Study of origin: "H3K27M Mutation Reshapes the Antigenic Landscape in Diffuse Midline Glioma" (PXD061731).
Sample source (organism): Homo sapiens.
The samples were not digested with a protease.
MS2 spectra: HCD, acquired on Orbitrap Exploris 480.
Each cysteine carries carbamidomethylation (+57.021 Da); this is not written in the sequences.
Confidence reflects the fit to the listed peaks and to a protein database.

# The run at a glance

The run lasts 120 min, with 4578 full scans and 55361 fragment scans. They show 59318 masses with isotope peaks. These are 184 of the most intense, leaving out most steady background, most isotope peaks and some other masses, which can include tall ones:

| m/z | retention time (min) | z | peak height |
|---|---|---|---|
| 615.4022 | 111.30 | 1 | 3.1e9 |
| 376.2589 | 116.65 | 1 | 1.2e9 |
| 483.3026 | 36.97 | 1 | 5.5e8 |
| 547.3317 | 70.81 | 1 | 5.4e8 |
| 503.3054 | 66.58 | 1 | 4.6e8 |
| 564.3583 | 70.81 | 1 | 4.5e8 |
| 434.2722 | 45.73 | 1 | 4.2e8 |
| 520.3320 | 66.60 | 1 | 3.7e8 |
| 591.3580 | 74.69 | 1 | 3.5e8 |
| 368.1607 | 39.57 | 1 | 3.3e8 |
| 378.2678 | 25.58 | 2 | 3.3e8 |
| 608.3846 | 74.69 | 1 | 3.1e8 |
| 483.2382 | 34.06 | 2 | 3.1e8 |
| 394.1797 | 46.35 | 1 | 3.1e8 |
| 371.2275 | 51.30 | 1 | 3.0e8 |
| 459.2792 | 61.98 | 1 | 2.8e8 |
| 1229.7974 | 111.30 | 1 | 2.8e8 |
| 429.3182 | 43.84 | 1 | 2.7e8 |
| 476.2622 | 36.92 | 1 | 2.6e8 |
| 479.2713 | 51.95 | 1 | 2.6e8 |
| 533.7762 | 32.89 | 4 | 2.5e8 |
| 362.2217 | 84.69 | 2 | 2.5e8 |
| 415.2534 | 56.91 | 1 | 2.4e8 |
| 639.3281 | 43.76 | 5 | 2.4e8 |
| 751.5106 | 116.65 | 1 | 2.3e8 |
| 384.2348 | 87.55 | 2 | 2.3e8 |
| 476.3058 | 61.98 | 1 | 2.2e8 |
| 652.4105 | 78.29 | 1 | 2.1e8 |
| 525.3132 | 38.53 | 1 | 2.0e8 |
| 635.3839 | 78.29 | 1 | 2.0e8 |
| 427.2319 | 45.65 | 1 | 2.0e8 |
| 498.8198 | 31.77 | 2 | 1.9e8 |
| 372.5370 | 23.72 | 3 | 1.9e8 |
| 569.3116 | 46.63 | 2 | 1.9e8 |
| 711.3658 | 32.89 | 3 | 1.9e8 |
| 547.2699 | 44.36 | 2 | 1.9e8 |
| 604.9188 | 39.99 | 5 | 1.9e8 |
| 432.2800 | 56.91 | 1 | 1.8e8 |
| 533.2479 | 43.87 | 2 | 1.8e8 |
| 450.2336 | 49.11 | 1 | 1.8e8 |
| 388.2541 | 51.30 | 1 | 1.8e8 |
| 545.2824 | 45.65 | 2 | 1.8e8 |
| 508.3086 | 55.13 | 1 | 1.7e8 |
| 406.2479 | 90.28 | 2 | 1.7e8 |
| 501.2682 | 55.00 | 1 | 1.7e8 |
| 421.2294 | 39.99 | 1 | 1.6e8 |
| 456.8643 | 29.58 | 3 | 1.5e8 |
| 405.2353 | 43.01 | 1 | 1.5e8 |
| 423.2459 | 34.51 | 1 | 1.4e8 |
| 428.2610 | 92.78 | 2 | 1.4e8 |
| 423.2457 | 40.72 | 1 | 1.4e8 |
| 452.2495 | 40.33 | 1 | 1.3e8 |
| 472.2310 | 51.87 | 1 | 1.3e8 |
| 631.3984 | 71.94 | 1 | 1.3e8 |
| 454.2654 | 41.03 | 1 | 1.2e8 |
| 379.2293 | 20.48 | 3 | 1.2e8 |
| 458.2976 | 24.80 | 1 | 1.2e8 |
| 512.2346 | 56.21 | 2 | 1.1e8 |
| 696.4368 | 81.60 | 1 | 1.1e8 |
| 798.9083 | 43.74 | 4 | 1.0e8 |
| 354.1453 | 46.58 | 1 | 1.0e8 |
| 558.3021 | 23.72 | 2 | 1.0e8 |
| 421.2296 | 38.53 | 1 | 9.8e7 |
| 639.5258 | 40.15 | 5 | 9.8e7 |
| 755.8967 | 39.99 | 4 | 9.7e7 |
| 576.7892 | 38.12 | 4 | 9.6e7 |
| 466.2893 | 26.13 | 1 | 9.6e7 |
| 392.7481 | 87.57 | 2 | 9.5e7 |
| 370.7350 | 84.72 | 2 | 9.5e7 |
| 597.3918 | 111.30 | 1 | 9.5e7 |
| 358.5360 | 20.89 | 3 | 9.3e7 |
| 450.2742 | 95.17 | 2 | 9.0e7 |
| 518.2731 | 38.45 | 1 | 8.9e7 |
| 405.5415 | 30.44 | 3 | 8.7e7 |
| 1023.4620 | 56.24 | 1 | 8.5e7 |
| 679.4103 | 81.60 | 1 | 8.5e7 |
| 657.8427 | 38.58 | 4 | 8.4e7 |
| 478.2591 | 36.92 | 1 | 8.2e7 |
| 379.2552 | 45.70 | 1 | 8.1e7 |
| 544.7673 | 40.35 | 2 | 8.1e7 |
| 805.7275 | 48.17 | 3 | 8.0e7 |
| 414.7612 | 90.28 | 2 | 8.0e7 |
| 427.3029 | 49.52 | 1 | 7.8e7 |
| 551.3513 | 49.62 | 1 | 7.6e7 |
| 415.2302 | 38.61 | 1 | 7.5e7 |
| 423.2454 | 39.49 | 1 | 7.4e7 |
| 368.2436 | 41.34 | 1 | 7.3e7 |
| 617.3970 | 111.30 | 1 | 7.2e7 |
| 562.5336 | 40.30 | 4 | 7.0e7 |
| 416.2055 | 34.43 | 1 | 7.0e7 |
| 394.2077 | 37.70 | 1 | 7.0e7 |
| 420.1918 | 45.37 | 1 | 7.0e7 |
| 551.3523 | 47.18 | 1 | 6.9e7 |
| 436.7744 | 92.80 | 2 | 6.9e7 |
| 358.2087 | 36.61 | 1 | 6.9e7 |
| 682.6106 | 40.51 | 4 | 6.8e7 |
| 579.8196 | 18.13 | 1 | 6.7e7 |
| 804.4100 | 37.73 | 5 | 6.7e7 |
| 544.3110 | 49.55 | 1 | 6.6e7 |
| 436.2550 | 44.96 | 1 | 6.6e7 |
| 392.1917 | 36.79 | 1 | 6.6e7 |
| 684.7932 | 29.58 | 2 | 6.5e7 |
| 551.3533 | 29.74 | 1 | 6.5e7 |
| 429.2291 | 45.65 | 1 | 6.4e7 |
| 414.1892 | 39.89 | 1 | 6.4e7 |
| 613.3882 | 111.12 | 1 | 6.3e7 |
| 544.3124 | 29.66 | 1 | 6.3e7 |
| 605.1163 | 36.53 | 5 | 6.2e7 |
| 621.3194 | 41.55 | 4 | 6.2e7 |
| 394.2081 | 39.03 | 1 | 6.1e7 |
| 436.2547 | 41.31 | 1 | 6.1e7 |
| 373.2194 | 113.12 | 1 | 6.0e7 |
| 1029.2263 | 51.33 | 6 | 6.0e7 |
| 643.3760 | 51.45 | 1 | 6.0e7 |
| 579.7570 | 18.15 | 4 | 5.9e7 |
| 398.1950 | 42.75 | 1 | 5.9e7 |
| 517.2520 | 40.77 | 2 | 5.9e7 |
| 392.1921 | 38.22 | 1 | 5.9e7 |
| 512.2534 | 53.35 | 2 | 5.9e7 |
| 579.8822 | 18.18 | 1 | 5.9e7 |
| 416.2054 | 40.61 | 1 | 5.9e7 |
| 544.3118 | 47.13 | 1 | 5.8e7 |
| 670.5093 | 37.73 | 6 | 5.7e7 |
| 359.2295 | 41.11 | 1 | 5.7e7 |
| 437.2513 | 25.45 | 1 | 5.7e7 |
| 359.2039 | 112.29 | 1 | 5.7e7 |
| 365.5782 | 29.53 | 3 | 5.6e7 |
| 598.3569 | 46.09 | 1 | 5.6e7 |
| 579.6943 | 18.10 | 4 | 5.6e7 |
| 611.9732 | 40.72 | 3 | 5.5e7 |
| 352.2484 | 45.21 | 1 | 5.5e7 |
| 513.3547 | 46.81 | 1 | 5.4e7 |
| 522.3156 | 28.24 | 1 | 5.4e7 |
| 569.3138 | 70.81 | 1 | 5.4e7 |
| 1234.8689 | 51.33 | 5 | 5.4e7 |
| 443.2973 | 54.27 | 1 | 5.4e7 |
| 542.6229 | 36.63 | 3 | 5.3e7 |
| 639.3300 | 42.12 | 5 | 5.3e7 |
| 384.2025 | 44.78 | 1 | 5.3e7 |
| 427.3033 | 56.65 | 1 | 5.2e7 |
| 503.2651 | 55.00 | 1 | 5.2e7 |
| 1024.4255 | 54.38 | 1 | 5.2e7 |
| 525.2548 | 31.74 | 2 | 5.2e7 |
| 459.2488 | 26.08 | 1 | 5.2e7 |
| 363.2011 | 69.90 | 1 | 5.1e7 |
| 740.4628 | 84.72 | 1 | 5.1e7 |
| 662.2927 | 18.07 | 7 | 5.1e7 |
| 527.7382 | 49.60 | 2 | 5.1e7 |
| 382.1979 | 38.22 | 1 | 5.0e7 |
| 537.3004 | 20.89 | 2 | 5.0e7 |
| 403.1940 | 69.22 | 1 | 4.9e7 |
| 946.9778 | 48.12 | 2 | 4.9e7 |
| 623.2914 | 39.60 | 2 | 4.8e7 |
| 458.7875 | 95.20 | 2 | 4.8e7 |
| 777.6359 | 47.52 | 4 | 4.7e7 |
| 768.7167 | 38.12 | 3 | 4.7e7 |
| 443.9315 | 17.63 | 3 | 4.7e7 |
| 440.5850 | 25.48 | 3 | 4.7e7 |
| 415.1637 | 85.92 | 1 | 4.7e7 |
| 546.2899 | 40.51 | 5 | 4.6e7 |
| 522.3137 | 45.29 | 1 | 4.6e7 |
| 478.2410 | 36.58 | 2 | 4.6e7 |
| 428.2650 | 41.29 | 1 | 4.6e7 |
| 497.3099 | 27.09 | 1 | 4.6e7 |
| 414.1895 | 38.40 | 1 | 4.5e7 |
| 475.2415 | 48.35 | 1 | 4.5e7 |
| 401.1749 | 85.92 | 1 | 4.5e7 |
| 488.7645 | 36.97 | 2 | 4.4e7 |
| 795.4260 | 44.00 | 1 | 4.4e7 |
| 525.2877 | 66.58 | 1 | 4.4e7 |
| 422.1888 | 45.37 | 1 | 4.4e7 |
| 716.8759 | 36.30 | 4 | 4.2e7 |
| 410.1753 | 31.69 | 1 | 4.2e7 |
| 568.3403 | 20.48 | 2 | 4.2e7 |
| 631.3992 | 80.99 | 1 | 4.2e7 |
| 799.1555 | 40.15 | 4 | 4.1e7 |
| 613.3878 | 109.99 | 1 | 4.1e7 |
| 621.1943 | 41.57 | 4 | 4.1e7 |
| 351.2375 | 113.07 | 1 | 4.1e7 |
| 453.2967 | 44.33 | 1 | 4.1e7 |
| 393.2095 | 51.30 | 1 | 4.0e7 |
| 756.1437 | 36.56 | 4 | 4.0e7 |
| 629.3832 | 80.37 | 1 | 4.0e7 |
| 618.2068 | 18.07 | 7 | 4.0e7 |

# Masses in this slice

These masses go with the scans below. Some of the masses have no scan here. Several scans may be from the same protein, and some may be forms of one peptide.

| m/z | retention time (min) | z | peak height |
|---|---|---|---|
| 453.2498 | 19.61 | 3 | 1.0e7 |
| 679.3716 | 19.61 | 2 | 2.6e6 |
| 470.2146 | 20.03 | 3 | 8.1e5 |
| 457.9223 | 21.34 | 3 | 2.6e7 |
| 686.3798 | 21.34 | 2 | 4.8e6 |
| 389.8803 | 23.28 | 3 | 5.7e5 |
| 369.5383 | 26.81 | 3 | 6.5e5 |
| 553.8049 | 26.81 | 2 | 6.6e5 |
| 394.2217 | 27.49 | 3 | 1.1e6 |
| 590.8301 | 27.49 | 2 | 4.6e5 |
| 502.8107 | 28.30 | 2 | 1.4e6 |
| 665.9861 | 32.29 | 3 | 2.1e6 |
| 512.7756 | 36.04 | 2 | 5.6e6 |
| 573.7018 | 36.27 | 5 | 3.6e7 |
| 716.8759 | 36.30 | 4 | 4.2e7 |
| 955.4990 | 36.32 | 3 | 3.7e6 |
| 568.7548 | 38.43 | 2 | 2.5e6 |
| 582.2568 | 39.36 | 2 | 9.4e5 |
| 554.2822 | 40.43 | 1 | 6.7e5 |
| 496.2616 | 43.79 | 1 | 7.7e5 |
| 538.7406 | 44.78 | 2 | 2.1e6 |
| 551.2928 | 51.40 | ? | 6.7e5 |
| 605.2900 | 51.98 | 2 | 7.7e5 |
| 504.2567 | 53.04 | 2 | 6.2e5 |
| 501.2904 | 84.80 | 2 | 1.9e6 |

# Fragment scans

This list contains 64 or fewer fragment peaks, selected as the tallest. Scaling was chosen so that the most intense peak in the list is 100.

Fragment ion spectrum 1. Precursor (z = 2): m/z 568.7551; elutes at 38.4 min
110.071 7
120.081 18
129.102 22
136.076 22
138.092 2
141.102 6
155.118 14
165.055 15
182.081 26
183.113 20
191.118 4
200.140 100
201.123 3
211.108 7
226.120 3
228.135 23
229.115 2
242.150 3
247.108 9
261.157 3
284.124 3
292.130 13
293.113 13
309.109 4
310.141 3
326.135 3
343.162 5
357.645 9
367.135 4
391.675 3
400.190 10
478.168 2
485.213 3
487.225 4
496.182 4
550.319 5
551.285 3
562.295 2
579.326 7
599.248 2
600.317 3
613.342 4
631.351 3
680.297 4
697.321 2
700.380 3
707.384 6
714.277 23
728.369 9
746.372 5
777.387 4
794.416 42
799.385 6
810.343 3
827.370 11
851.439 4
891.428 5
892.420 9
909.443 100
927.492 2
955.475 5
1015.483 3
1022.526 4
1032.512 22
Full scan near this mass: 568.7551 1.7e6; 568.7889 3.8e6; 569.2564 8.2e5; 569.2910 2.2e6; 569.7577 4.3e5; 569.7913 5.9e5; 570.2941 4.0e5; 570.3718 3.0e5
What each peak is: 182.081 [y1+ +Y]; 310.141 [y2+ +Q]; 485.213 [b4+]; 599.248 [b5+ +N]; 714.277 [b6+ +D]; 357.645 [b6++]; 827.370 [b7+ +L]; 292.130 [y2-H2O+]; 293.113 [y2-NH3+]; 810.343 [b7-NH3+]; 191.118 [a2+]; 367.135 [internal HND]; 110.071 [immonium H]; 120.081 [immonium F]; 136.076 [immonium Y]
Rank 1: FAEHNDLQY - confident
Source protein: Eukaryotic translation initiation factor 2 subunit 3B (EIF2S3B, Q2VIR3) (or a close relative)
Likely co-fragmented peptide: NLDSQRLQY (2+), giving 228.135 [b2+]; 343.162 [b3+]; 579.326 [y4+]; 707.384 [y5+]; 794.416 [y6+]; 909.443 [y7+]; 1022.526 [y8+]

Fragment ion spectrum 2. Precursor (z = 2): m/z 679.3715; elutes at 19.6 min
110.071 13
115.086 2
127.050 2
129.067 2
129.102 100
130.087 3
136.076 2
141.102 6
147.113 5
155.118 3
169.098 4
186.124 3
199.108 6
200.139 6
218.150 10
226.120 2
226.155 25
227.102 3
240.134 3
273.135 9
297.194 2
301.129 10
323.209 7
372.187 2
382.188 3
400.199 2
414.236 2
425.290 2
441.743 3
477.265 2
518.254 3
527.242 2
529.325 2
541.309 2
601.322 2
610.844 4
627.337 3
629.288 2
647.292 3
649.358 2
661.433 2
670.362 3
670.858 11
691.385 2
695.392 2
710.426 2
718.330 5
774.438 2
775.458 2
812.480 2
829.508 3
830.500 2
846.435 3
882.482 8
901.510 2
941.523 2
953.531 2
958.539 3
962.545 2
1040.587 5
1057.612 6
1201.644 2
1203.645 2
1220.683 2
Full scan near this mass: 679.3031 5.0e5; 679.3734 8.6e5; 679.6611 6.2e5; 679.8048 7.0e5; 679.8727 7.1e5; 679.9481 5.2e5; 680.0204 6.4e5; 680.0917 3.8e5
What each peak is: 829.508 [y7+]; 958.539 [y8+ +E]; 1057.612 [y9+ +V]; 1220.683 [y10+ +Y]; 610.844 [y10++]; 301.129 [b2+ +HY]; 400.199 [b3+ +V]; 812.480 [y7-NH3+]; 941.523 [y8-NH3+]; 1040.587 [y9-NH3+]; 1203.645 [y10-NH3+]; 382.188 [b3-H2O+]; 273.135 [a2+]; 670.362 [precursor-H2O++]; 670.858 [precursor-NH3++]; 110.071 [immonium H]; 136.076 [immonium Y]
Rank 1: HYVEAEKLRGR - fairly confident
Source protein: Homeobox protein SIX1 (SIX1, Q15475)

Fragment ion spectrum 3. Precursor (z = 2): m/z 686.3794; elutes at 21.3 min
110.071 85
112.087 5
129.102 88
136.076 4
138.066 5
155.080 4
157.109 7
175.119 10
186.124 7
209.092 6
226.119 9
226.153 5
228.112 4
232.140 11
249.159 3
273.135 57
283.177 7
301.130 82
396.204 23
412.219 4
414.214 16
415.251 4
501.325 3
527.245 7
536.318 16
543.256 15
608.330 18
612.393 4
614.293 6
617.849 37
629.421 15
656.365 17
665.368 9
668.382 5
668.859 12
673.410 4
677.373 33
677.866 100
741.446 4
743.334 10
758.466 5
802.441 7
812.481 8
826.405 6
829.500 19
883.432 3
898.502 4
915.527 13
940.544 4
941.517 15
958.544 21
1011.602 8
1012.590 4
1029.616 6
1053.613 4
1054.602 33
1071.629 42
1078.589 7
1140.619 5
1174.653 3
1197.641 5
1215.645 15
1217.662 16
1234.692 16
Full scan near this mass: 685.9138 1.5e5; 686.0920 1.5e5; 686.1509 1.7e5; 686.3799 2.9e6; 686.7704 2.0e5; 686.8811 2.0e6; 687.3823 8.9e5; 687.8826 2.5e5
What each peak is: 175.119 [y1+ +R]; 232.140 [y2+ +G]; 501.325 [y4+ +LR]; 629.421 [y5+ +K]; 758.466 [y6+ +E]; 829.500 [y7+ +A]; 415.251 [y7++]; 958.544 [y8+ +E]; 1071.629 [y9+ +I]; 536.318 [y9++]; 1234.692 [y10+ +Y]; 617.849 [y10++]; 301.130 [b2+ +HY]; 414.214 [b3+ +I]; 543.256 [b4+ +E]; 614.293 [b5+ +A]; 743.334 [b6+ +E]; 1140.619 [b9+ +KLR]; 1197.641 [b10+ +G]; 157.109 [y1-H2O+]; 612.393 [y5-NH3+]; 812.481 [y7-NH3+]; 941.517 [y8-NH3+]; 1053.613 [y9-H2O+]; 1054.602 [y9-NH3+]; 1217.662 [y10-NH3+]; 396.204 [b3-H2O+]; 273.135 [a2+]; 677.373 [precursor-H2O++]; 677.866 [precursor-NH3++]; 110.071 [immonium H]; 112.087 [immonium R-NH3]; 136.076 [immonium Y]
Rank 1: HYIEAEKLRGR - confident
Source protein: Homeobox protein SIX2 (SIX2, Q9NPC8)

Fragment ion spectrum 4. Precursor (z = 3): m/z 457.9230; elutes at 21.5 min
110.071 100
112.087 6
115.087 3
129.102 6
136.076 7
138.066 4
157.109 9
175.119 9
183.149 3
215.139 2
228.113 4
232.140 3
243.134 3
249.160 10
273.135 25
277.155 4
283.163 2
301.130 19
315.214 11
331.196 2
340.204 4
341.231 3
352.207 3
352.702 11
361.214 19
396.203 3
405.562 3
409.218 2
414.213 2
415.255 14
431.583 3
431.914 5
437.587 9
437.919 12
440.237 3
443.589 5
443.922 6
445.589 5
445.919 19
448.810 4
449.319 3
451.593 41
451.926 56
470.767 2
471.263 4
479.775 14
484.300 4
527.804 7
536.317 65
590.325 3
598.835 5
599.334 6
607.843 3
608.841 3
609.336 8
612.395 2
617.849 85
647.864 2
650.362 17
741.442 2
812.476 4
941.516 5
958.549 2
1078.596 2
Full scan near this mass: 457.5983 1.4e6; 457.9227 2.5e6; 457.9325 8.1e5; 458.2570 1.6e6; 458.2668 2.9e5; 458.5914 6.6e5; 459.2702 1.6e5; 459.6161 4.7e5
Same neutral mass as scan 3, in a different charge state and at about the same time. The peaks in common include that scan's b2+, b3+, y1+, y2+, y7++, y8+, y9++ and y10++.
What each peak is: 175.119 [y1+ +R]; 232.140 [y2+ +G]; 315.214 [y5++ +KLR]; 415.255 [y7++ +AE]; 958.549 [y8+ +E]; 479.775 [y8++]; 536.317 [y9++ +I]; 617.849 [y10++ +Y]; 301.130 [b2+ +HY]; 414.213 [b3+ +I]; 157.109 [y1-H2O+]; 484.300 [y4-NH3+]; 612.395 [y5-NH3+]; 741.442 [y6-NH3+]; 812.476 [y7-NH3+]; 941.516 [y8-NH3+]; 470.767 [y8-H2O++]; 471.263 [y8-NH3++]; 527.804 [y9-NH3++]; 608.841 [y10-H2O++]; 609.336 [y10-NH3++]; 396.203 [b3-H2O+]; 273.135 [a2+]; 215.139 [internal IE-CO]; 243.134 [internal IE]; 249.160 [internal YI-CO]; 277.155 [internal YI]; 110.071 [immonium H]; 112.087 [immonium R-NH3]; 136.076 [immonium Y]
Rank 1: HYIEAEKLRGR - confident
Source protein: Homeobox protein SIX2 (SIX2, Q9NPC8)

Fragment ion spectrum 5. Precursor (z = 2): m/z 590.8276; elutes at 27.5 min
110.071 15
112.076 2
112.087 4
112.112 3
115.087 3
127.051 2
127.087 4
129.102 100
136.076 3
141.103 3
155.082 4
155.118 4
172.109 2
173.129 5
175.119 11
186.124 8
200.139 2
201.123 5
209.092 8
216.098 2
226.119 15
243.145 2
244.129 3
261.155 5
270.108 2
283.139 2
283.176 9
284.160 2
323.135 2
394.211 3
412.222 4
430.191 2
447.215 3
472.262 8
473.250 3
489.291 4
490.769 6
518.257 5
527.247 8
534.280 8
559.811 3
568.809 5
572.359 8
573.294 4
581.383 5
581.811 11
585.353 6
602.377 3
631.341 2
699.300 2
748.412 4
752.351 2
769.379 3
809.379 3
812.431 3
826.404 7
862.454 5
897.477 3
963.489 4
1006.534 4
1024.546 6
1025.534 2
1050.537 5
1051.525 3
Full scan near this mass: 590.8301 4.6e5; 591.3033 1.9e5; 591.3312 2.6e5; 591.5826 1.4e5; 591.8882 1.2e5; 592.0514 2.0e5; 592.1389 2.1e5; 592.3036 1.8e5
What each peak is: 175.119 [y1+ +R]; 489.291 [y4+ +GTR]; 602.377 [y5+ +L]; 490.769 [y8++ +TNY]; 534.280 [y9++ +S]; 201.123 [b2+ +LS]; 1006.534 [b9+]; 472.262 [y4-NH3+]; 585.353 [y5-NH3+]; 748.412 [y6-NH3+]; 862.454 [y7-NH3+]; 1050.537 [y9-NH3+]; 284.160 [b3-H2O+]; 173.129 [a2+]; 112.087 [immonium R-NH3]; 136.076 [immonium Y]
Rank 1: LSTNYLGTRR - confident
Source protein: LETM1 domain-containing protein 1 (LETMD1, Q6P1Q0)

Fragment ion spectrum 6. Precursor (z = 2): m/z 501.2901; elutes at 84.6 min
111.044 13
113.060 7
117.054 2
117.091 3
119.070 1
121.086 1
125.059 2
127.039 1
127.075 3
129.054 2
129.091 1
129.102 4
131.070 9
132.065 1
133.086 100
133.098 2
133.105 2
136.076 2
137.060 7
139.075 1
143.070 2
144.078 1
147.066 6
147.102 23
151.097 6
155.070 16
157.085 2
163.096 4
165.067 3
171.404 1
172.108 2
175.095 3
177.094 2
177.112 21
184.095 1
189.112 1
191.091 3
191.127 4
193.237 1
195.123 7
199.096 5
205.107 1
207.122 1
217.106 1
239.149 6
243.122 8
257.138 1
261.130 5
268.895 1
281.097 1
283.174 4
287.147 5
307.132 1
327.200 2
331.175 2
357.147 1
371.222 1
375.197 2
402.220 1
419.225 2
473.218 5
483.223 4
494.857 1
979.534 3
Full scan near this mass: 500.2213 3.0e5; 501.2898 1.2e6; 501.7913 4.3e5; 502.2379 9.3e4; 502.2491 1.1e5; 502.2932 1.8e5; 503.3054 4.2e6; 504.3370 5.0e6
What each peak is: none
Rank 1: no reliable match

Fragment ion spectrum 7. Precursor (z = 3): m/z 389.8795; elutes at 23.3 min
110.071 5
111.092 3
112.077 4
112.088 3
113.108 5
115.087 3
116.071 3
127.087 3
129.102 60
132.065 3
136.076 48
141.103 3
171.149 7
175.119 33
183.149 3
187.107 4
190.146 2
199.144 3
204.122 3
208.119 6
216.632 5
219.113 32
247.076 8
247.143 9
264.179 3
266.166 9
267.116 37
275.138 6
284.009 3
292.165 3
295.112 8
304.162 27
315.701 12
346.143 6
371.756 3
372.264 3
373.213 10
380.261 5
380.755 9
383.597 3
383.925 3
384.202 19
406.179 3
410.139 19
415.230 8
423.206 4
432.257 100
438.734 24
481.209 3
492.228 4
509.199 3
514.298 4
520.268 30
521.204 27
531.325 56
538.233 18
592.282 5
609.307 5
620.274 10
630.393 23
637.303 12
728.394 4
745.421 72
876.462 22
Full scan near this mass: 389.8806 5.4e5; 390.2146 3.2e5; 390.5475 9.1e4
What each peak is: 175.119 [y1+ +R]; 304.162 [y2+ +E]; 432.257 [y3+ +K]; 216.632 [y3++]; 531.325 [y4+ +V]; 266.166 [y4++]; 630.393 [y5+ +V]; 315.701 [y5++]; 745.421 [y6+ +D]; 373.213 [y6++]; 876.462 [y7+ +M]; 438.734 [y7++]; 520.268 [y8++ +Y]; 292.165 [b2+ +KY]; 423.206 [b3+ +M]; 538.233 [b4+ +D]; 637.303 [b5+ +V]; 415.230 [y3-NH3+]; 208.119 [y3-NH3++]; 514.298 [y4-NH3+]; 728.394 [y6-NH3+]; 275.138 [b2-NH3+]; 406.179 [b3-NH3+]; 521.204 [b4-NH3+]; 620.274 [b5-NH3+]; 609.307 [a5+]; 384.202 [precursor-NH3+++]; 171.149 [internal VV-CO]; 199.144 [internal VV]; 247.076 [internal MD]; 267.116 [internal YM-CO]; 295.112 [internal YM]; 346.143 [internal MDV]; 410.139 [internal YMD]; 112.088 [immonium R-NH3]; 136.076 [immonium Y]
Rank 1: KYMDVVKER - confident
Source protein: ATP-dependent RNA helicase DDX24 (DDX24, Q9GZR7)

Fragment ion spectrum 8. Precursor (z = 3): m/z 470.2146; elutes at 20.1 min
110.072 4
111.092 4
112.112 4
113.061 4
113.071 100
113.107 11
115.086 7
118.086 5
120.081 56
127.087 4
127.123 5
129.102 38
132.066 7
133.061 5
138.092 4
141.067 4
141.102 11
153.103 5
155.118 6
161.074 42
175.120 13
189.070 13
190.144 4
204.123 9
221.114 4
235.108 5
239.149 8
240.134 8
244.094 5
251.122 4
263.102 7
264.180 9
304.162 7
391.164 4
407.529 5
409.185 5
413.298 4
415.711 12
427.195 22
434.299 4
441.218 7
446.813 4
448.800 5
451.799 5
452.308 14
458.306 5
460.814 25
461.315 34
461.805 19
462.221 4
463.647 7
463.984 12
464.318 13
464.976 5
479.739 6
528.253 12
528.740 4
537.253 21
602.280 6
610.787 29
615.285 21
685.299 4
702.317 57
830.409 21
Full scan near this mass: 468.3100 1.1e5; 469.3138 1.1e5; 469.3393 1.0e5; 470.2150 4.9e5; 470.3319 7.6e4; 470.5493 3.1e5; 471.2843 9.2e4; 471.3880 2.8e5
What each peak is: 175.120 [y1+ +R]; 304.162 [y2+ +E]; 441.218 [y3+ +H]; 221.114 [y3++]; 528.253 [y4+ +S]; 615.285 [y5+ +S]; 702.317 [y6+ +S]; 830.409 [y7+ +K]; 415.711 [y7++]; 479.739 [y8++ +Q]; 537.253 [y9++ +D]; 610.787 [y10++ +F]; 407.529 [y10+++]; 189.070 [b2+ +GM]; 528.740 [y9-NH3++]; 161.074 [a2+]; 235.108 [internal FD-CO]; 244.094 [internal DQ]; 263.102 [internal FD]; 391.164 [internal FDQ]; 110.072 [immonium H]; 120.081 [immonium F]
Rank 1: GMFDQKSSSHER - confident
Source protein: SWI/SNF-related matrix-associated actin-dependent regulator of chromatin subfamily A member 4 (SMARCA4, P51532) (or a close relative)

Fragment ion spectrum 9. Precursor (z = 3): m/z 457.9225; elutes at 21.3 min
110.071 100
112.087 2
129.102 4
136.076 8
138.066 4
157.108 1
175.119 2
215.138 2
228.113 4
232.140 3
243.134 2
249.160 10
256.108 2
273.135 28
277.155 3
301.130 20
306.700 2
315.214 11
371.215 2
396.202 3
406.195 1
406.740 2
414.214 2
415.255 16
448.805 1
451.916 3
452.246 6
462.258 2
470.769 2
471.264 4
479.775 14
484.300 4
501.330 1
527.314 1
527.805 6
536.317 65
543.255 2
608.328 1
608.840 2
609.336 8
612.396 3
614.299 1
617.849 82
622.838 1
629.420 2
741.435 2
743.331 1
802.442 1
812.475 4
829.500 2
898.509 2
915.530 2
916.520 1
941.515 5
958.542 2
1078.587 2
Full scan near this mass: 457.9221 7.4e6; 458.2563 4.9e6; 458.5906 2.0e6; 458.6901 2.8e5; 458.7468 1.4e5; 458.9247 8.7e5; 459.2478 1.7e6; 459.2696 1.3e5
The same neutral mass as scan 3, in a different charge state and at about the same time. The peaks in common include that scan's y2+, y4+, y5+, y7+, y7++, y8+, y9++ and y10++.
What each peak is: 175.119 [y1+ +R]; 232.140 [y2+ +G]; 501.330 [y4+ +LR]; 629.420 [y5+ +K]; 315.214 [y5++]; 829.500 [y7+ +AE]; 415.255 [y7++]; 958.542 [y8+ +E]; 479.775 [y8++]; 536.317 [y9++ +I]; 617.849 [y10++ +Y]; 301.130 [b2+ +HY]; 414.214 [b3+ +I]; 543.255 [b4+ +E]; 614.299 [b5+ +A]; 743.331 [b6+ +E]; 157.108 [y1-H2O+]; 371.215 [y3-NH3+]; 484.300 [y4-NH3+]; 612.396 [y5-NH3+]; 306.700 [y5-NH3++]; 741.435 [y6-NH3+]; 812.475 [y7-NH3+]; 406.740 [y7-NH3++]; 941.515 [y8-NH3+]; 470.769 [y8-H2O++]; 471.264 [y8-NH3++]; 527.314 [y9-H2O++]; 527.805 [y9-NH3++]; 608.840 [y10-H2O++]; 609.336 [y10-NH3++]; 396.202 [b3-H2O+]; 273.135 [a2+]; 451.916 [precursor-H2O+++]; 452.246 [precursor-NH3+++]; 215.138 [internal IE-CO]; 243.134 [internal IE]; 249.160 [internal YI-CO]; 277.155 [internal YI]; 406.195 [internal YIE]; 110.071 [immonium H]; 112.087 [immonium R-NH3]; 136.076 [immonium Y]
Rank 1: HYIEAEKLRGR - confident
Source protein: Homeobox protein SIX2 (SIX2, Q9NPC8)

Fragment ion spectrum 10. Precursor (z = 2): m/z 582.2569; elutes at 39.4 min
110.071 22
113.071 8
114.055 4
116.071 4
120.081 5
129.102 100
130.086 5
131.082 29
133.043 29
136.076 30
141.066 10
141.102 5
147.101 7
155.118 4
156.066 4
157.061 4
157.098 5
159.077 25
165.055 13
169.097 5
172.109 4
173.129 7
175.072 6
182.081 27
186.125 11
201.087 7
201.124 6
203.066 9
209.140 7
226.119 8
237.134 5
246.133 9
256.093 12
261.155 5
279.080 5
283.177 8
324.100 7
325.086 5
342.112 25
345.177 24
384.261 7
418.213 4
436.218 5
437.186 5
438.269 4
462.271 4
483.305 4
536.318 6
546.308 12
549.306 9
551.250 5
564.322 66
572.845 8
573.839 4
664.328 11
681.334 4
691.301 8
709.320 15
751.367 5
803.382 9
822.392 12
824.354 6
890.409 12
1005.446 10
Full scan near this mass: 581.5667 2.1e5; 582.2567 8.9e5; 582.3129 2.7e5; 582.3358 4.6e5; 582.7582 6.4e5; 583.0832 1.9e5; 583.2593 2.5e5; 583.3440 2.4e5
What each peak is: 182.081 [y1+ +Y]; 342.112 [y2+ +C]; 803.382 [y6+]; 890.409 [y7+ +S]; 1005.446 [y8+ +D]; 159.077 [b2+ +AS]; 709.320 [b7+]; 822.392 [b8+ +L]; 324.100 [y2-H2O+]; 437.186 [y7-NH3++]; 141.066 [b2-H2O+]; 256.093 [b3-H2O+]; 691.301 [b7-H2O+]; 131.082 [a2+]; 436.218 [internal SGKY]; 462.271 [internal GKYL]; 133.043 [immonium C(cam)]; 136.076 [immonium Y]
Rank 1: ASDSGKYLCY - confident
Source protein: Butyrophilin subfamily 3 member A1 (BTN3A1, O00481) (or a close relative)

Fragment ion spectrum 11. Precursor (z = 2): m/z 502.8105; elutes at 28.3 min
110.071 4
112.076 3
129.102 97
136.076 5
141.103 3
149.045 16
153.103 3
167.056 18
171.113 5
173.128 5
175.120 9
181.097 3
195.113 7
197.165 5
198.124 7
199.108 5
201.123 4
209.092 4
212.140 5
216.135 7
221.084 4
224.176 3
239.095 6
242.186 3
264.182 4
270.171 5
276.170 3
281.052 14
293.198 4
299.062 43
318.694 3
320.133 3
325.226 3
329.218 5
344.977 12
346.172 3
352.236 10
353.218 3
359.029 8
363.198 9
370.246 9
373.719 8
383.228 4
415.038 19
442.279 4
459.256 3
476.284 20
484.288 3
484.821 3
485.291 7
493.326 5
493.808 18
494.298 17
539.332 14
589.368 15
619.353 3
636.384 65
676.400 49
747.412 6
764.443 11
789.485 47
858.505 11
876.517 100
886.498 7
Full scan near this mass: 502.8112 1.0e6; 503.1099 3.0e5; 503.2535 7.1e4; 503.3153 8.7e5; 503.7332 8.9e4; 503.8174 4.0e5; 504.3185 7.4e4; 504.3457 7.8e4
What each peak is: 175.120 [y1+ +R]; 276.170 [y2+ +T]; 363.198 [y3+ +S]; 476.284 [y4+ +I]; 589.368 [y5+ +I]; 676.400 [y6+ +S]; 789.485 [y7+ +L]; 876.517 [y8+ +S]; 216.135 [b2+ +KS]; 329.218 [b3+ +L]; 346.172 [y3-NH3+]; 459.256 [y4-NH3+]; 858.505 [y8-H2O+]; 198.124 [b2-H2O+]; 199.108 [b2-NH3+]; 493.808 [precursor-H2O++]; 494.298 [precursor-NH3++]; 173.128 [internal SL-CO]; 201.123 [internal SL]
Rank 1: KSLSIISTR - confident
Source protein: Protein phosphatase EYA4 (EYA4, O95677)

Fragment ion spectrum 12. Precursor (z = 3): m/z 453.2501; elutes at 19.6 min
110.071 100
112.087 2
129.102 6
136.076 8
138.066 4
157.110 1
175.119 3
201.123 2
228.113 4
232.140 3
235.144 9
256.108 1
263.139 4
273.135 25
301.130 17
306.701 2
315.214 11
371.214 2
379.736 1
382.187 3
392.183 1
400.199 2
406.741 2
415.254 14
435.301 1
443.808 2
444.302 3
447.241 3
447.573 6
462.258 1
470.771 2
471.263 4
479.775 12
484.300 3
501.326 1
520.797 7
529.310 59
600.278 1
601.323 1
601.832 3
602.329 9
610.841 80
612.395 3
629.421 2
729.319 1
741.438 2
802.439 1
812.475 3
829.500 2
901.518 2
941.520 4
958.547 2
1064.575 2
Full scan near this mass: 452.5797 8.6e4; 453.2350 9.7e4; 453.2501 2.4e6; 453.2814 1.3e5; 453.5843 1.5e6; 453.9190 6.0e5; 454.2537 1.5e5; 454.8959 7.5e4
Same neutral mass as scan 2, in a different charge state and at about the same time. Shared peaks include that scan's b2+, b3+, y7+, y8+ and y10++.
What each peak is: 175.119 [y1+ +R]; 232.140 [y2+ +G]; 501.326 [y4+ +LR]; 629.421 [y5+ +K]; 315.214 [y5++]; 379.736 [y6++ +E]; 829.500 [y7+ +A]; 415.254 [y7++]; 958.547 [y8+ +E]; 479.775 [y8++]; 529.310 [y9++ +V]; 610.841 [y10++ +Y]; 301.130 [b2+ +HY]; 400.199 [b3+ +V]; 600.278 [b5+ +EA]; 729.319 [b6+ +E]; 157.110 [y1-H2O+]; 371.214 [y3-NH3+]; 484.300 [y4-NH3+]; 612.395 [y5-NH3+]; 306.701 [y5-NH3++]; 741.438 [y6-NH3+]; 812.475 [y7-NH3+]; 406.741 [y7-NH3++]; 941.520 [y8-NH3+]; 470.771 [y8-H2O++]; 471.263 [y8-NH3++]; 520.797 [y9-NH3++]; 601.832 [y10-H2O++]; 602.329 [y10-NH3++]; 382.187 [b3-H2O+]; 273.135 [a2+]; 447.573 [precursor-NH3+++]; 235.144 [internal YV-CO]; 263.139 [internal YV]; 392.183 [internal YVE]; 110.071 [immonium H]; 112.087 [immonium R-NH3]; 136.076 [immonium Y]
Rank 1: HYVEAEKLRGR - confident
Source protein: Homeobox protein SIX1 (SIX1, Q15475)

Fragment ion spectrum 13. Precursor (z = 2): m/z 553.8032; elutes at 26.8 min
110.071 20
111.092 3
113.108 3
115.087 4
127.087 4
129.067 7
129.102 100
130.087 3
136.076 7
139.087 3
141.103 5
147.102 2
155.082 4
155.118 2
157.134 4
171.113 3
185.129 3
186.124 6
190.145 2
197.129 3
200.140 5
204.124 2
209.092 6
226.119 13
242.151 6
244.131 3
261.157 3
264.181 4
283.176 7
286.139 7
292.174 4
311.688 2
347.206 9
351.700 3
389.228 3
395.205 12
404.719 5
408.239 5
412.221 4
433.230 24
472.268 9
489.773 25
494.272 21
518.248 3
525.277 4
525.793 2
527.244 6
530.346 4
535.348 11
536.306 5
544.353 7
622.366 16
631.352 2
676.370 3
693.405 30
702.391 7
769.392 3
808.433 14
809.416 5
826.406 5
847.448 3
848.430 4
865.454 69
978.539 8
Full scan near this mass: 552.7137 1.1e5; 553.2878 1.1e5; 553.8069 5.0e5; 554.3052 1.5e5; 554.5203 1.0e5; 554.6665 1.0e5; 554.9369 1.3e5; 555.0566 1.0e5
What each peak is: 395.205 [y3+ +GRY]; 494.272 [y4+ +V]; 622.366 [y5+ +K]; 311.688 [y5++]; 693.405 [y6+ +A]; 347.206 [y6++]; 808.433 [y7+ +D]; 404.719 [y7++]; 865.454 [y8+ +G]; 433.230 [y8++]; 978.539 [y9+ +I]; 489.773 [y9++]; 129.067 [b2+ +GA]; 242.151 [b3+ +I]; 847.448 [y8-H2O+]; 848.430 [y8-NH3+]; 157.134 [internal AI-CO]; 171.113 [internal IG]; 185.129 [internal AI]; 200.140 [internal AK]; 286.139 [internal IGD]; 136.076 [immonium Y]
Rank 1: GAIGDAKVGRY - confident
Source protein: PDZ domain-containing protein GIPC1 (GIPC1, O14908)

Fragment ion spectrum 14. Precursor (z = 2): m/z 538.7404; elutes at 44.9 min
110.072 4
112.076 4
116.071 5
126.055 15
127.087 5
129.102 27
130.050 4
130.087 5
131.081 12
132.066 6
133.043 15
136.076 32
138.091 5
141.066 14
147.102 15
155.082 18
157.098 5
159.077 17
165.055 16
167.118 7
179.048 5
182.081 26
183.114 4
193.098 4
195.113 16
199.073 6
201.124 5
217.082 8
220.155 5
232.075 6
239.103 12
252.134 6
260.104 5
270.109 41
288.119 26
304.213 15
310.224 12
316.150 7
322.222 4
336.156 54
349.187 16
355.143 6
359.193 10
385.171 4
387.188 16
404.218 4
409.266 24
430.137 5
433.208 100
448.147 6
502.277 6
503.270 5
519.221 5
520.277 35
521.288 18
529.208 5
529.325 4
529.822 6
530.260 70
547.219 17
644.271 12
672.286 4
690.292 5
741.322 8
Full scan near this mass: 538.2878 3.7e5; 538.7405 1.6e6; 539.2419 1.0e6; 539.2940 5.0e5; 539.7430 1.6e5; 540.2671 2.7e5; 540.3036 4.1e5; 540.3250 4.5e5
What each peak is: 182.081 [y1+ +Y]; 239.103 [y2+ +G]; 336.156 [y3+ +P]; 433.208 [y4+ +P]; 530.260 [y5+ +P]; 690.292 [y6+ +C]; 159.077 [b2+ +AS]; 288.119 [b3+ +E]; 387.188 [b4+ +V]; 547.219 [b5+ +C]; 644.271 [b6+ +P]; 741.322 [b7+ +P]; 141.066 [b2-H2O+]; 270.109 [b3-H2O+]; 529.208 [b5-H2O+]; 131.081 [a2+]; 359.193 [a4+]; 519.221 [a5+]; 127.087 [internal PG-CO]; 155.082 [internal PG]; 167.118 [internal PP-CO]; 195.113 [internal PP]; 199.073 [internal SE-H2O]; 217.082 [internal SE]; 252.134 [internal PPG]; 316.150 [internal SEV]; 349.187 [internal PPPG]; 355.143 [internal CPP]; 133.043 [immonium C(cam)]; 136.076 [immonium Y]
Rank 1: ASEVCPPPGY - confident
Source protein: E3 SUMO-protein ligase PIAS3 (PIAS3, Q9Y6X2)

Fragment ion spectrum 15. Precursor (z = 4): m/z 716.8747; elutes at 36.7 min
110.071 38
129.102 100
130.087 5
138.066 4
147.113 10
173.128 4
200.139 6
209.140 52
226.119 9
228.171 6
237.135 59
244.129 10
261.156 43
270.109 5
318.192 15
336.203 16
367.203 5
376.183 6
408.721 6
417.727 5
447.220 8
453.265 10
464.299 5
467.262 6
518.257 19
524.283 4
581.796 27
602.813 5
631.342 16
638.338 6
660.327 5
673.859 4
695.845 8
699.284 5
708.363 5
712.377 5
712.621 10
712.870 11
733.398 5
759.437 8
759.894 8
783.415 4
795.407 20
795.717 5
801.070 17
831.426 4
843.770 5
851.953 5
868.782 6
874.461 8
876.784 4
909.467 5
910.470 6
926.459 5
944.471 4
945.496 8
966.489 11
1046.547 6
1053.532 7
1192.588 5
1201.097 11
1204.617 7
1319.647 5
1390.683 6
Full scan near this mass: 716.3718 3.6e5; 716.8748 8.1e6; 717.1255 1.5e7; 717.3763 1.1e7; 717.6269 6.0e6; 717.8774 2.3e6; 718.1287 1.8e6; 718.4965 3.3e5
What each peak is: 244.129 [y3+ +GPA]; 524.283 [y9++]; 581.796 [y10++ +D]; 638.338 [y11++ +L]; 1390.683 [y12+ +D]; 695.845 [y12++]; 759.894 [y13++ +K]; 673.859 [b11++]; 795.407 [b13++ +KD]; 851.953 [b14++ +L]; 909.467 [b15++ +D]; 874.461 [b21+++]; 226.119 [y3-H2O+]; 712.377 [precursor-H2O++++]; 712.621 [precursor-NH3++++]; 110.071 [immonium H]; 712.870 [precursor-NH3++++ 13C]
Rank 1: THYKAQKTM[Oxidation]IQKDLDKEFDRKGPA - fairly confident
Source protein: Probable helicase senataxin (SETX, Q7Z333)

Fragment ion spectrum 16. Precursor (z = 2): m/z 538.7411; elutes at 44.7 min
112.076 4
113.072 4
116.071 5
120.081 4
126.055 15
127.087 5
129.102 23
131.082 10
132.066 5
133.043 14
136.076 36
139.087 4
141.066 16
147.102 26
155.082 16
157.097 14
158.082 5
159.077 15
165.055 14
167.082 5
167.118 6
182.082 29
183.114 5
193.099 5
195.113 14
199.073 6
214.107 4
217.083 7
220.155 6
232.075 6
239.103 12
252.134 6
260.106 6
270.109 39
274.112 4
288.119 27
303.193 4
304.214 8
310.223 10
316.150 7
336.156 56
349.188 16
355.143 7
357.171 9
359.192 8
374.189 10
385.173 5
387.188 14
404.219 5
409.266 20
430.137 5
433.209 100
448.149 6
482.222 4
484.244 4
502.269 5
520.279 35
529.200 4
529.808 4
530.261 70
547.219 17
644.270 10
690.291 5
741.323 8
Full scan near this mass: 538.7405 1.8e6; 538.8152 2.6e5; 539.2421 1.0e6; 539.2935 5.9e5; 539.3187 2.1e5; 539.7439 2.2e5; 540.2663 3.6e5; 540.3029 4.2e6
Same precursor as scan 14 and at about the same time. Shared peaks include scan 14's b6+, b7+, y1+, y2+, y3+, y4+, y5+ and y6+.
What each peak is: 182.082 [y1+ +Y]; 239.103 [y2+ +G]; 336.156 [y3+ +P]; 433.209 [y4+ +P]; 530.261 [y5+ +P]; 690.291 [y6+ +C]; 159.077 [b2+ +AS]; 288.119 [b3+ +E]; 387.188 [b4+ +V]; 547.219 [b5+ +C]; 644.270 [b6+ +P]; 741.323 [b7+ +P]; 141.066 [b2-H2O+]; 270.109 [b3-H2O+]; 131.082 [a2+]; 359.192 [a4+]; 127.087 [internal PG-CO]; 155.082 [internal PG]; 167.118 [internal PP-CO]; 195.113 [internal PP]; 199.073 [internal SE-H2O]; 217.083 [internal SE]; 252.134 [internal PPG]; 260.106 [internal VC]; 316.150 [internal SEV]; 349.188 [internal PPPG]; 355.143 [internal CPP]; 133.043 [immonium C(cam)]; 136.076 [immonium Y]
Rank 1: ASEVCPPPGY - confident
Source protein: E3 SUMO-protein ligase PIAS3 (PIAS3, Q9Y6X2)

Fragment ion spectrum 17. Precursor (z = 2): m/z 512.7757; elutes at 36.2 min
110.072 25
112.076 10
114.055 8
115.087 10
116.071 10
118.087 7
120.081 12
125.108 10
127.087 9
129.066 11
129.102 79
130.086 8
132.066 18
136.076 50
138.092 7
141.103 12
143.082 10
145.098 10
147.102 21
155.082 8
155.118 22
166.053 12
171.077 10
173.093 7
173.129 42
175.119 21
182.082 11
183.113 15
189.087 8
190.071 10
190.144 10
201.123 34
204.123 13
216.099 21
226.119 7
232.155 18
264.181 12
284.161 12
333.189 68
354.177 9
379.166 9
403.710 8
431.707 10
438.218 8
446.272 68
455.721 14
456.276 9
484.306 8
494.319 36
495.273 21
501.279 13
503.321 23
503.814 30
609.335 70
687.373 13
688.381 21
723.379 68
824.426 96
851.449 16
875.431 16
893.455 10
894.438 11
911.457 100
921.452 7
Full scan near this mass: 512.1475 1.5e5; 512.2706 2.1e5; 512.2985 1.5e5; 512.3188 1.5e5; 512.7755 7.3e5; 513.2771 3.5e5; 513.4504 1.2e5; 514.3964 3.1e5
Against scan 5, the neutral mass is about 156.10 Da lighter. Recurring here: that scan's b2+ and y1+. Moved by the same mass: scan 5's y4+ to 333.189 (y3+ here), y5+ to 446.272 (y4+ here).
What each peak is: 175.119 [y1+ +R]; 333.189 [y3+ +GT]; 446.272 [y4+ +L]; 609.335 [y5+ +Y]; 723.379 [y6+ +N]; 824.426 [y7+ +T]; 911.457 [y8+ +S]; 201.123 [b2+ +LS]; 403.710 [y7-H2O++]; 893.455 [y8-H2O+]; 894.438 [y8-NH3+]; 183.113 [b2-H2O+]; 284.161 [b3-H2O+]; 173.129 [a2+]; 171.077 [internal ST-H2O]; 189.087 [internal ST]; 216.099 [internal TN]; 136.076 [immonium Y]
Rank 1: LSTNYLGTR - confident
Source protein: LETM1 domain-containing protein 1 (LETMD1, Q6P1Q0)

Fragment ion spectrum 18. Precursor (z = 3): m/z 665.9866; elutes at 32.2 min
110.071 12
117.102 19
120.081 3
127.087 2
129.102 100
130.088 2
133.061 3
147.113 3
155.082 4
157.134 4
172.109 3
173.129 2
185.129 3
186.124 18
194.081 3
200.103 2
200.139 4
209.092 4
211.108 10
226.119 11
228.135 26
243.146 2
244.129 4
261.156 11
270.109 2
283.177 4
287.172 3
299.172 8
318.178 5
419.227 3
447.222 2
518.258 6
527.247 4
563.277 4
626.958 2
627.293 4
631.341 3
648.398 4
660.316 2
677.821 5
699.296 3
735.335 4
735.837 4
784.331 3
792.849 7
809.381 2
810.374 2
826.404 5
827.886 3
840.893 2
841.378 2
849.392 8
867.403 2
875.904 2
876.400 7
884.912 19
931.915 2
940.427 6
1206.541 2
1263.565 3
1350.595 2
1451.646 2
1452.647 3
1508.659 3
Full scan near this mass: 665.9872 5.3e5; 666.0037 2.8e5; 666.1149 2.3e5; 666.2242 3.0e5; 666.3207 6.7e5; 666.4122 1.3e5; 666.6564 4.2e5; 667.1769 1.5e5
What each peak is: 133.061 [y1+ +N]; 261.156 [y2+ +K]; 318.178 [y3+ +G]; 419.227 [y4+ +T]; 563.277 [y6+ +GS]; 627.293 [y13++]; 677.821 [y14++ +T]; 735.335 [y15++ +D]; 792.849 [y16++ +D]; 849.392 [y17++ +L]; 884.912 [y18++ +A]; 228.135 [b2+ +VQ]; 299.172 [b3+ +A]; 243.146 [y2-H2O+]; 244.129 [y2-NH3+]; 1451.646 [y15-H2O+]; 1452.647 [y15-NH3+]; 784.331 [y16-NH3++]; 875.904 [y18-H2O++]; 876.400 [y18-NH3++]; 940.427 [y19-NH3++]; 211.108 [b2-NH3+]; 200.139 [a2+]; 660.316 [precursor-NH3+++]; 287.172 [internal TGK]; 120.081 [immonium F]; 735.837 [y15++ 13C]
Rank 1: VQALDDTERGSGGFGSTGKN - confident
Source protein: Deoxyuridine 5'-triphosphate nucleotidohydrolase, mitochondrial (DUT, P33316)

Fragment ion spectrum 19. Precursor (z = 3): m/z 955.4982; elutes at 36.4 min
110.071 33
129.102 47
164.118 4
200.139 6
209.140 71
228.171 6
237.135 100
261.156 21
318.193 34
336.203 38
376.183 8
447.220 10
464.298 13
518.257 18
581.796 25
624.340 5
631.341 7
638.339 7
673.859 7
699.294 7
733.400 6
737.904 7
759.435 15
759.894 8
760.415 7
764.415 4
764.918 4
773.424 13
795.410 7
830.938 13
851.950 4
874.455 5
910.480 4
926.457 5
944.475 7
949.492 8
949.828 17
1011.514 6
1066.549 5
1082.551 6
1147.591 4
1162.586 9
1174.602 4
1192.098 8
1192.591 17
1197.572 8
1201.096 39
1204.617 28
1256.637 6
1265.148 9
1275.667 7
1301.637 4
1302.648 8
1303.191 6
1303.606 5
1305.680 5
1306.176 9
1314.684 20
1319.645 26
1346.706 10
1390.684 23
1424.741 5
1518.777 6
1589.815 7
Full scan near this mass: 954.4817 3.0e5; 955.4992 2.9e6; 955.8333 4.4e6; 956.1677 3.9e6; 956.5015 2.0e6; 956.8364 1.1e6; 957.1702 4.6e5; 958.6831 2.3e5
The same neutral mass as scan 15, at another charge and at about the same time. The peaks in common include that scan's b11++, b13++, b14++, y10++, y11++, y12+ and y13++.
What each peak is: 1162.586 [y10+]; 581.796 [y10++]; 1275.667 [y11+ +L]; 638.339 [y11++]; 1390.684 [y12+ +D]; 1518.777 [y13+ +K]; 759.894 [y13++]; 1346.706 [b11+]; 673.859 [b11++]; 737.904 [b12++ +K]; 1589.815 [b13+ +D]; 795.410 [b13++]; 851.950 [b14++ +L]; 1302.648 [b21-NH3++]; 949.492 [precursor-H2O+++]; 949.828 [precursor-NH3+++]; 110.071 [immonium H]
Rank 1: THYKAQKTM[Oxidation]IQKDLDKEFDRKGPA - tentative
Source protein: Probable helicase senataxin (SETX, Q7Z333), if the peptide is right

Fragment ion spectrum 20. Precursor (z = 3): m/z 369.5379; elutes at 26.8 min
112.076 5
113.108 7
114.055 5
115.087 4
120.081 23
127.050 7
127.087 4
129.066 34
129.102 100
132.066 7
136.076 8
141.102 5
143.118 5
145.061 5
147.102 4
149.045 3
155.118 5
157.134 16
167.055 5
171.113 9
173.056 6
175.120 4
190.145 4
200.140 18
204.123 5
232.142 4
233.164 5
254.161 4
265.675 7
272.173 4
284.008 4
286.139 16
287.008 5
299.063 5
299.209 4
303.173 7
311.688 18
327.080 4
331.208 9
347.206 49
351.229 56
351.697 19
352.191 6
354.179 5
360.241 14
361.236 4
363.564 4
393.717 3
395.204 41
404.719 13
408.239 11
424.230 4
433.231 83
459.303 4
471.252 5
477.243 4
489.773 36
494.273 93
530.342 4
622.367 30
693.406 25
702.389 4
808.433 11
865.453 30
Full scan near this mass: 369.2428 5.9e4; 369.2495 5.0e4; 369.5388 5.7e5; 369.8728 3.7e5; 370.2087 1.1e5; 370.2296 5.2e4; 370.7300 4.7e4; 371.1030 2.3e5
Same neutral mass as scan 13, at another charge and at about the same time. Shared peaks include that scan's y5++, y6+, y6++, y7+, y7++, y8+, y8++ and y9++.
What each peak is: 395.204 [y3+ +GRY]; 494.273 [y4+ +V]; 622.367 [y5+ +K]; 311.688 [y5++]; 693.406 [y6+ +A]; 347.206 [y6++]; 808.433 [y7+ +D]; 404.719 [y7++]; 865.453 [y8+ +G]; 433.231 [y8++]; 489.773 [y9++ +I]; 129.066 [b2+ +GA]; 477.243 [y4-NH3+]; 303.173 [y5-NH3++]; 424.230 [y8-H2O++]; 143.118 [internal IG-CO]; 145.061 [internal GD-CO]; 171.113 [internal IG]; 173.056 [internal GD]; 200.140 [internal AK]; 286.139 [internal IGD]; 299.209 [internal AKV]; 136.076 [immonium Y]
Rank 1: GAIGDAKVGRY - confident
Source protein: PDZ domain-containing protein GIPC1 (GIPC1, O14908)

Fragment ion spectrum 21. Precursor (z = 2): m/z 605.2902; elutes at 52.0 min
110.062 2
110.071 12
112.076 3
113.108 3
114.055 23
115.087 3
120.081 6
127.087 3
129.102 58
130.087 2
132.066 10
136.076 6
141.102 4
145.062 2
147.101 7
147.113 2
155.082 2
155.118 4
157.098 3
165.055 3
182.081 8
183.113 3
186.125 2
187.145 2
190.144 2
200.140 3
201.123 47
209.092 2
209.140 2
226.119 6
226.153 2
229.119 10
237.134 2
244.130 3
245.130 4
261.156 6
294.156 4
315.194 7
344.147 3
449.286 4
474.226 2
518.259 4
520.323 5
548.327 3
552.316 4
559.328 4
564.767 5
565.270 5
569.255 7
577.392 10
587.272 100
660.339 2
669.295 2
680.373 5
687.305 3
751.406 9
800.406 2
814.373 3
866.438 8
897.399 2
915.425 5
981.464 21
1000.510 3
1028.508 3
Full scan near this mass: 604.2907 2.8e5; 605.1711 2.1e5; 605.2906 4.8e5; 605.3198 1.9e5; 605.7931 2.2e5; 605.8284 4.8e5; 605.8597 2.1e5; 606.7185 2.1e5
What each peak is: 182.081 [y1+ +Y]; 552.316 [y4+ +RTL]; 680.373 [y5+ +Q]; 751.406 [y6+ +A]; 866.438 [y7+ +D]; 981.464 [y8+ +D]; 229.119 [b2+ +DL]; 344.147 [b3+ +D]; 814.373 [b7+]; 915.425 [b8+ +T]; 1028.508 [b9+ +L]; 897.399 [b8-H2O+]; 201.123 [a2+]; 1000.510 [a9+]; 136.076 [immonium Y]
Rank 1: DLDDAQRTLY - confident
Source protein: Zinc finger protein 717 (ZNF717, Q9BY31)

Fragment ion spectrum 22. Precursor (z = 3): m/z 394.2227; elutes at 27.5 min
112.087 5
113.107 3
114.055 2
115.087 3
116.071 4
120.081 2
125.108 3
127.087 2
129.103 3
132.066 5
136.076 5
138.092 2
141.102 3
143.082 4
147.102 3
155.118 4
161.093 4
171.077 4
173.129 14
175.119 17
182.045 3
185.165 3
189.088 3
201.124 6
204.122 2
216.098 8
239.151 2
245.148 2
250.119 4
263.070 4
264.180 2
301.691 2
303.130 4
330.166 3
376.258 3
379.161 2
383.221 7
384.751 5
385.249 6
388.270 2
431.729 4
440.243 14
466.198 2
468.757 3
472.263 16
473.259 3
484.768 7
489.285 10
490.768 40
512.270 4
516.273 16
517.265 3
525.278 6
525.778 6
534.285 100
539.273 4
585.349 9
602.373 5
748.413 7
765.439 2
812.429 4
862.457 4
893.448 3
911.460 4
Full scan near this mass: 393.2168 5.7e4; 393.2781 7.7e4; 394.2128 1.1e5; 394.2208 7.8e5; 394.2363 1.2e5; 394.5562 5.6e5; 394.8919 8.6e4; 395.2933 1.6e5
Same neutral mass as scan 5, at another charge and at about the same time. The peaks in common include scan 5's b2+, y1+, y4+, y5+, y8++ and y9++.
What each peak is: 175.119 [y1+ +R]; 489.285 [y4+ +GTR]; 245.148 [y4++]; 602.373 [y5+ +L]; 301.691 [y5++]; 765.439 [y6+ +Y]; 383.221 [y6++]; 440.243 [y7++ +N]; 490.768 [y8++ +T]; 534.285 [y9++ +S]; 201.124 [b2+ +LS]; 472.263 [y4-NH3+]; 585.349 [y5-NH3+]; 748.413 [y6-NH3+]; 862.457 [y7-NH3+]; 431.729 [y7-NH3++]; 525.278 [y9-H2O++]; 173.129 [a2+]; 161.093 [internal ST-CO]; 171.077 [internal ST-H2O]; 189.088 [internal ST]; 216.098 [internal TN]; 303.130 [internal STN]; 379.161 [internal TNY]; 466.198 [internal STNY]; 112.087 [immonium R-NH3]; 136.076 [immonium Y]; 525.778 [y9-H2O++ 13C]
Rank 1: LSTNYLGTRR - fairly confident
Source protein: LETM1 domain-containing protein 1 (LETMD1, Q6P1Q0)

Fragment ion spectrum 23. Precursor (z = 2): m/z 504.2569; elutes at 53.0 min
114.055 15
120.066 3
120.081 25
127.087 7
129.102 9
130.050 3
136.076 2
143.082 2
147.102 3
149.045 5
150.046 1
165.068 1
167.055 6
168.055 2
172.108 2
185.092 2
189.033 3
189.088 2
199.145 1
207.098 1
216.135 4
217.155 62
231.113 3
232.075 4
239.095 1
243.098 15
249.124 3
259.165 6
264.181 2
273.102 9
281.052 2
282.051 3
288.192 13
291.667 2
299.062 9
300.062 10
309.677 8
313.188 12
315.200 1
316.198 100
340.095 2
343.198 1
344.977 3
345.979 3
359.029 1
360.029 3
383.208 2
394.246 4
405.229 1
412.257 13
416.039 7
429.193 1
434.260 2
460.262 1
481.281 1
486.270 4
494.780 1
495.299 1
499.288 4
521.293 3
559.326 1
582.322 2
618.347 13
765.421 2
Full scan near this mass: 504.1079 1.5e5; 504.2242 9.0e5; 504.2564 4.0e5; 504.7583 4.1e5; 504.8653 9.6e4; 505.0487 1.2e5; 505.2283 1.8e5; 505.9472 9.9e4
What each peak is: 120.066 [y1+ +T]; 207.098 [y2+ +S]; 434.260 [y4+ +KV]; 521.293 [y5+ +S]; 618.347 [y6+ +P]; 309.677 [y6++]; 765.421 [y7+ +F]; 383.208 [y7++]; 114.055 [b1+ +[Acetyl]-A]; 243.098 [b2+ +E]; 189.088 [y2-H2O+]; 313.188 [internal PSK]; 315.200 [internal SKV]; 412.257 [internal PSKV]; 499.288 [internal PSKVS]; 120.081 [immonium F]
Rank 1: [Acetyl]-AEFPSKVST - confident
Source protein: Plasmolipin (PLLP, Q9Y342)

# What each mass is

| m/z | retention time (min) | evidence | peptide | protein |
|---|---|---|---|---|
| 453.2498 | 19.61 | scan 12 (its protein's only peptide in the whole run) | HYVEAEKLRGR | SIX1 (rests on one peptide) |
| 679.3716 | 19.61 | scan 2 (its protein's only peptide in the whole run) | HYVEAEKLRGR | SIX1 (rests on one peptide) |
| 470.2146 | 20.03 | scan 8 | GMFDQKSSSHER | SMARCA4 (or a close relative) |
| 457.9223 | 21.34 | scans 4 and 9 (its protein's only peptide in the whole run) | HYIEAEKLRGR | SIX2 (rests on one peptide) |
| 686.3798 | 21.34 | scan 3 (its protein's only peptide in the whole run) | HYIEAEKLRGR | SIX2 (rests on one peptide) |
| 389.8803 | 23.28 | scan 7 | KYMDVVKER | DDX24 |
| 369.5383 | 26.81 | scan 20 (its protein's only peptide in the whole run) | GAIGDAKVGRY | GIPC1 (rests on one peptide) |
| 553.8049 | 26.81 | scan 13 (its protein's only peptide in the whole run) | GAIGDAKVGRY | GIPC1 (rests on one peptide) |
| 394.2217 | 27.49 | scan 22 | LSTNYLGTRR | LETMD1 |
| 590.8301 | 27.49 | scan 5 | LSTNYLGTRR | LETMD1 |
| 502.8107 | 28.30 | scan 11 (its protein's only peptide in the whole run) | KSLSIISTR | EYA4 (rests on one peptide) |
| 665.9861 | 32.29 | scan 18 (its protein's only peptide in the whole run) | VQALDDTERGSGGFGSTGKN | DUT (rests on one peptide) |
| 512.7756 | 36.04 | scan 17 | LSTNYLGTR | LETMD1 |
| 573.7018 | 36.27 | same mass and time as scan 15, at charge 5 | THYKAQKTM[Oxidation]IQKDLDKEFDRKGPA | SETX |
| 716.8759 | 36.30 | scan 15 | THYKAQKTM[Oxidation]IQKDLDKEFDRKGPA | SETX |
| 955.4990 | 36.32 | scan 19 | THYKAQKTM[Oxidation]IQKDLDKEFDRKGPA (uncertain) | SETX, if the peptide is right |
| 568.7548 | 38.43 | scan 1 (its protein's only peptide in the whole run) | FAEHNDLQY | EIF2S3B (or a close relative) (rests on one peptide) |
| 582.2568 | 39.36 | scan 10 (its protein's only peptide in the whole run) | ASDSGKYLCY | BTN3A1 (or a close relative) (rests on one peptide) |
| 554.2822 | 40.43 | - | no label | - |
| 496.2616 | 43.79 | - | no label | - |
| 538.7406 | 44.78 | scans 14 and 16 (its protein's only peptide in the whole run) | ASEVCPPPGY | PIAS3 (rests on one peptide) |
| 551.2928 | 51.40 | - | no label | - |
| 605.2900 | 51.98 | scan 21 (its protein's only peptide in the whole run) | DLDDAQRTLY | ZNF717 (rests on one peptide) |
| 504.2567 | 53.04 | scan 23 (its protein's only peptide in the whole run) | [Acetyl]-AEFPSKVST | PLLP (rests on one peptide) |
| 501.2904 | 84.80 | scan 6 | no label | - |

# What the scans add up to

- Scans 5, 17 and 22: 2 peptides of LETM1 domain-containing protein 1 (LETMD1, Q6P1Q0). These scans cover residues 351-360 of its 360 residues.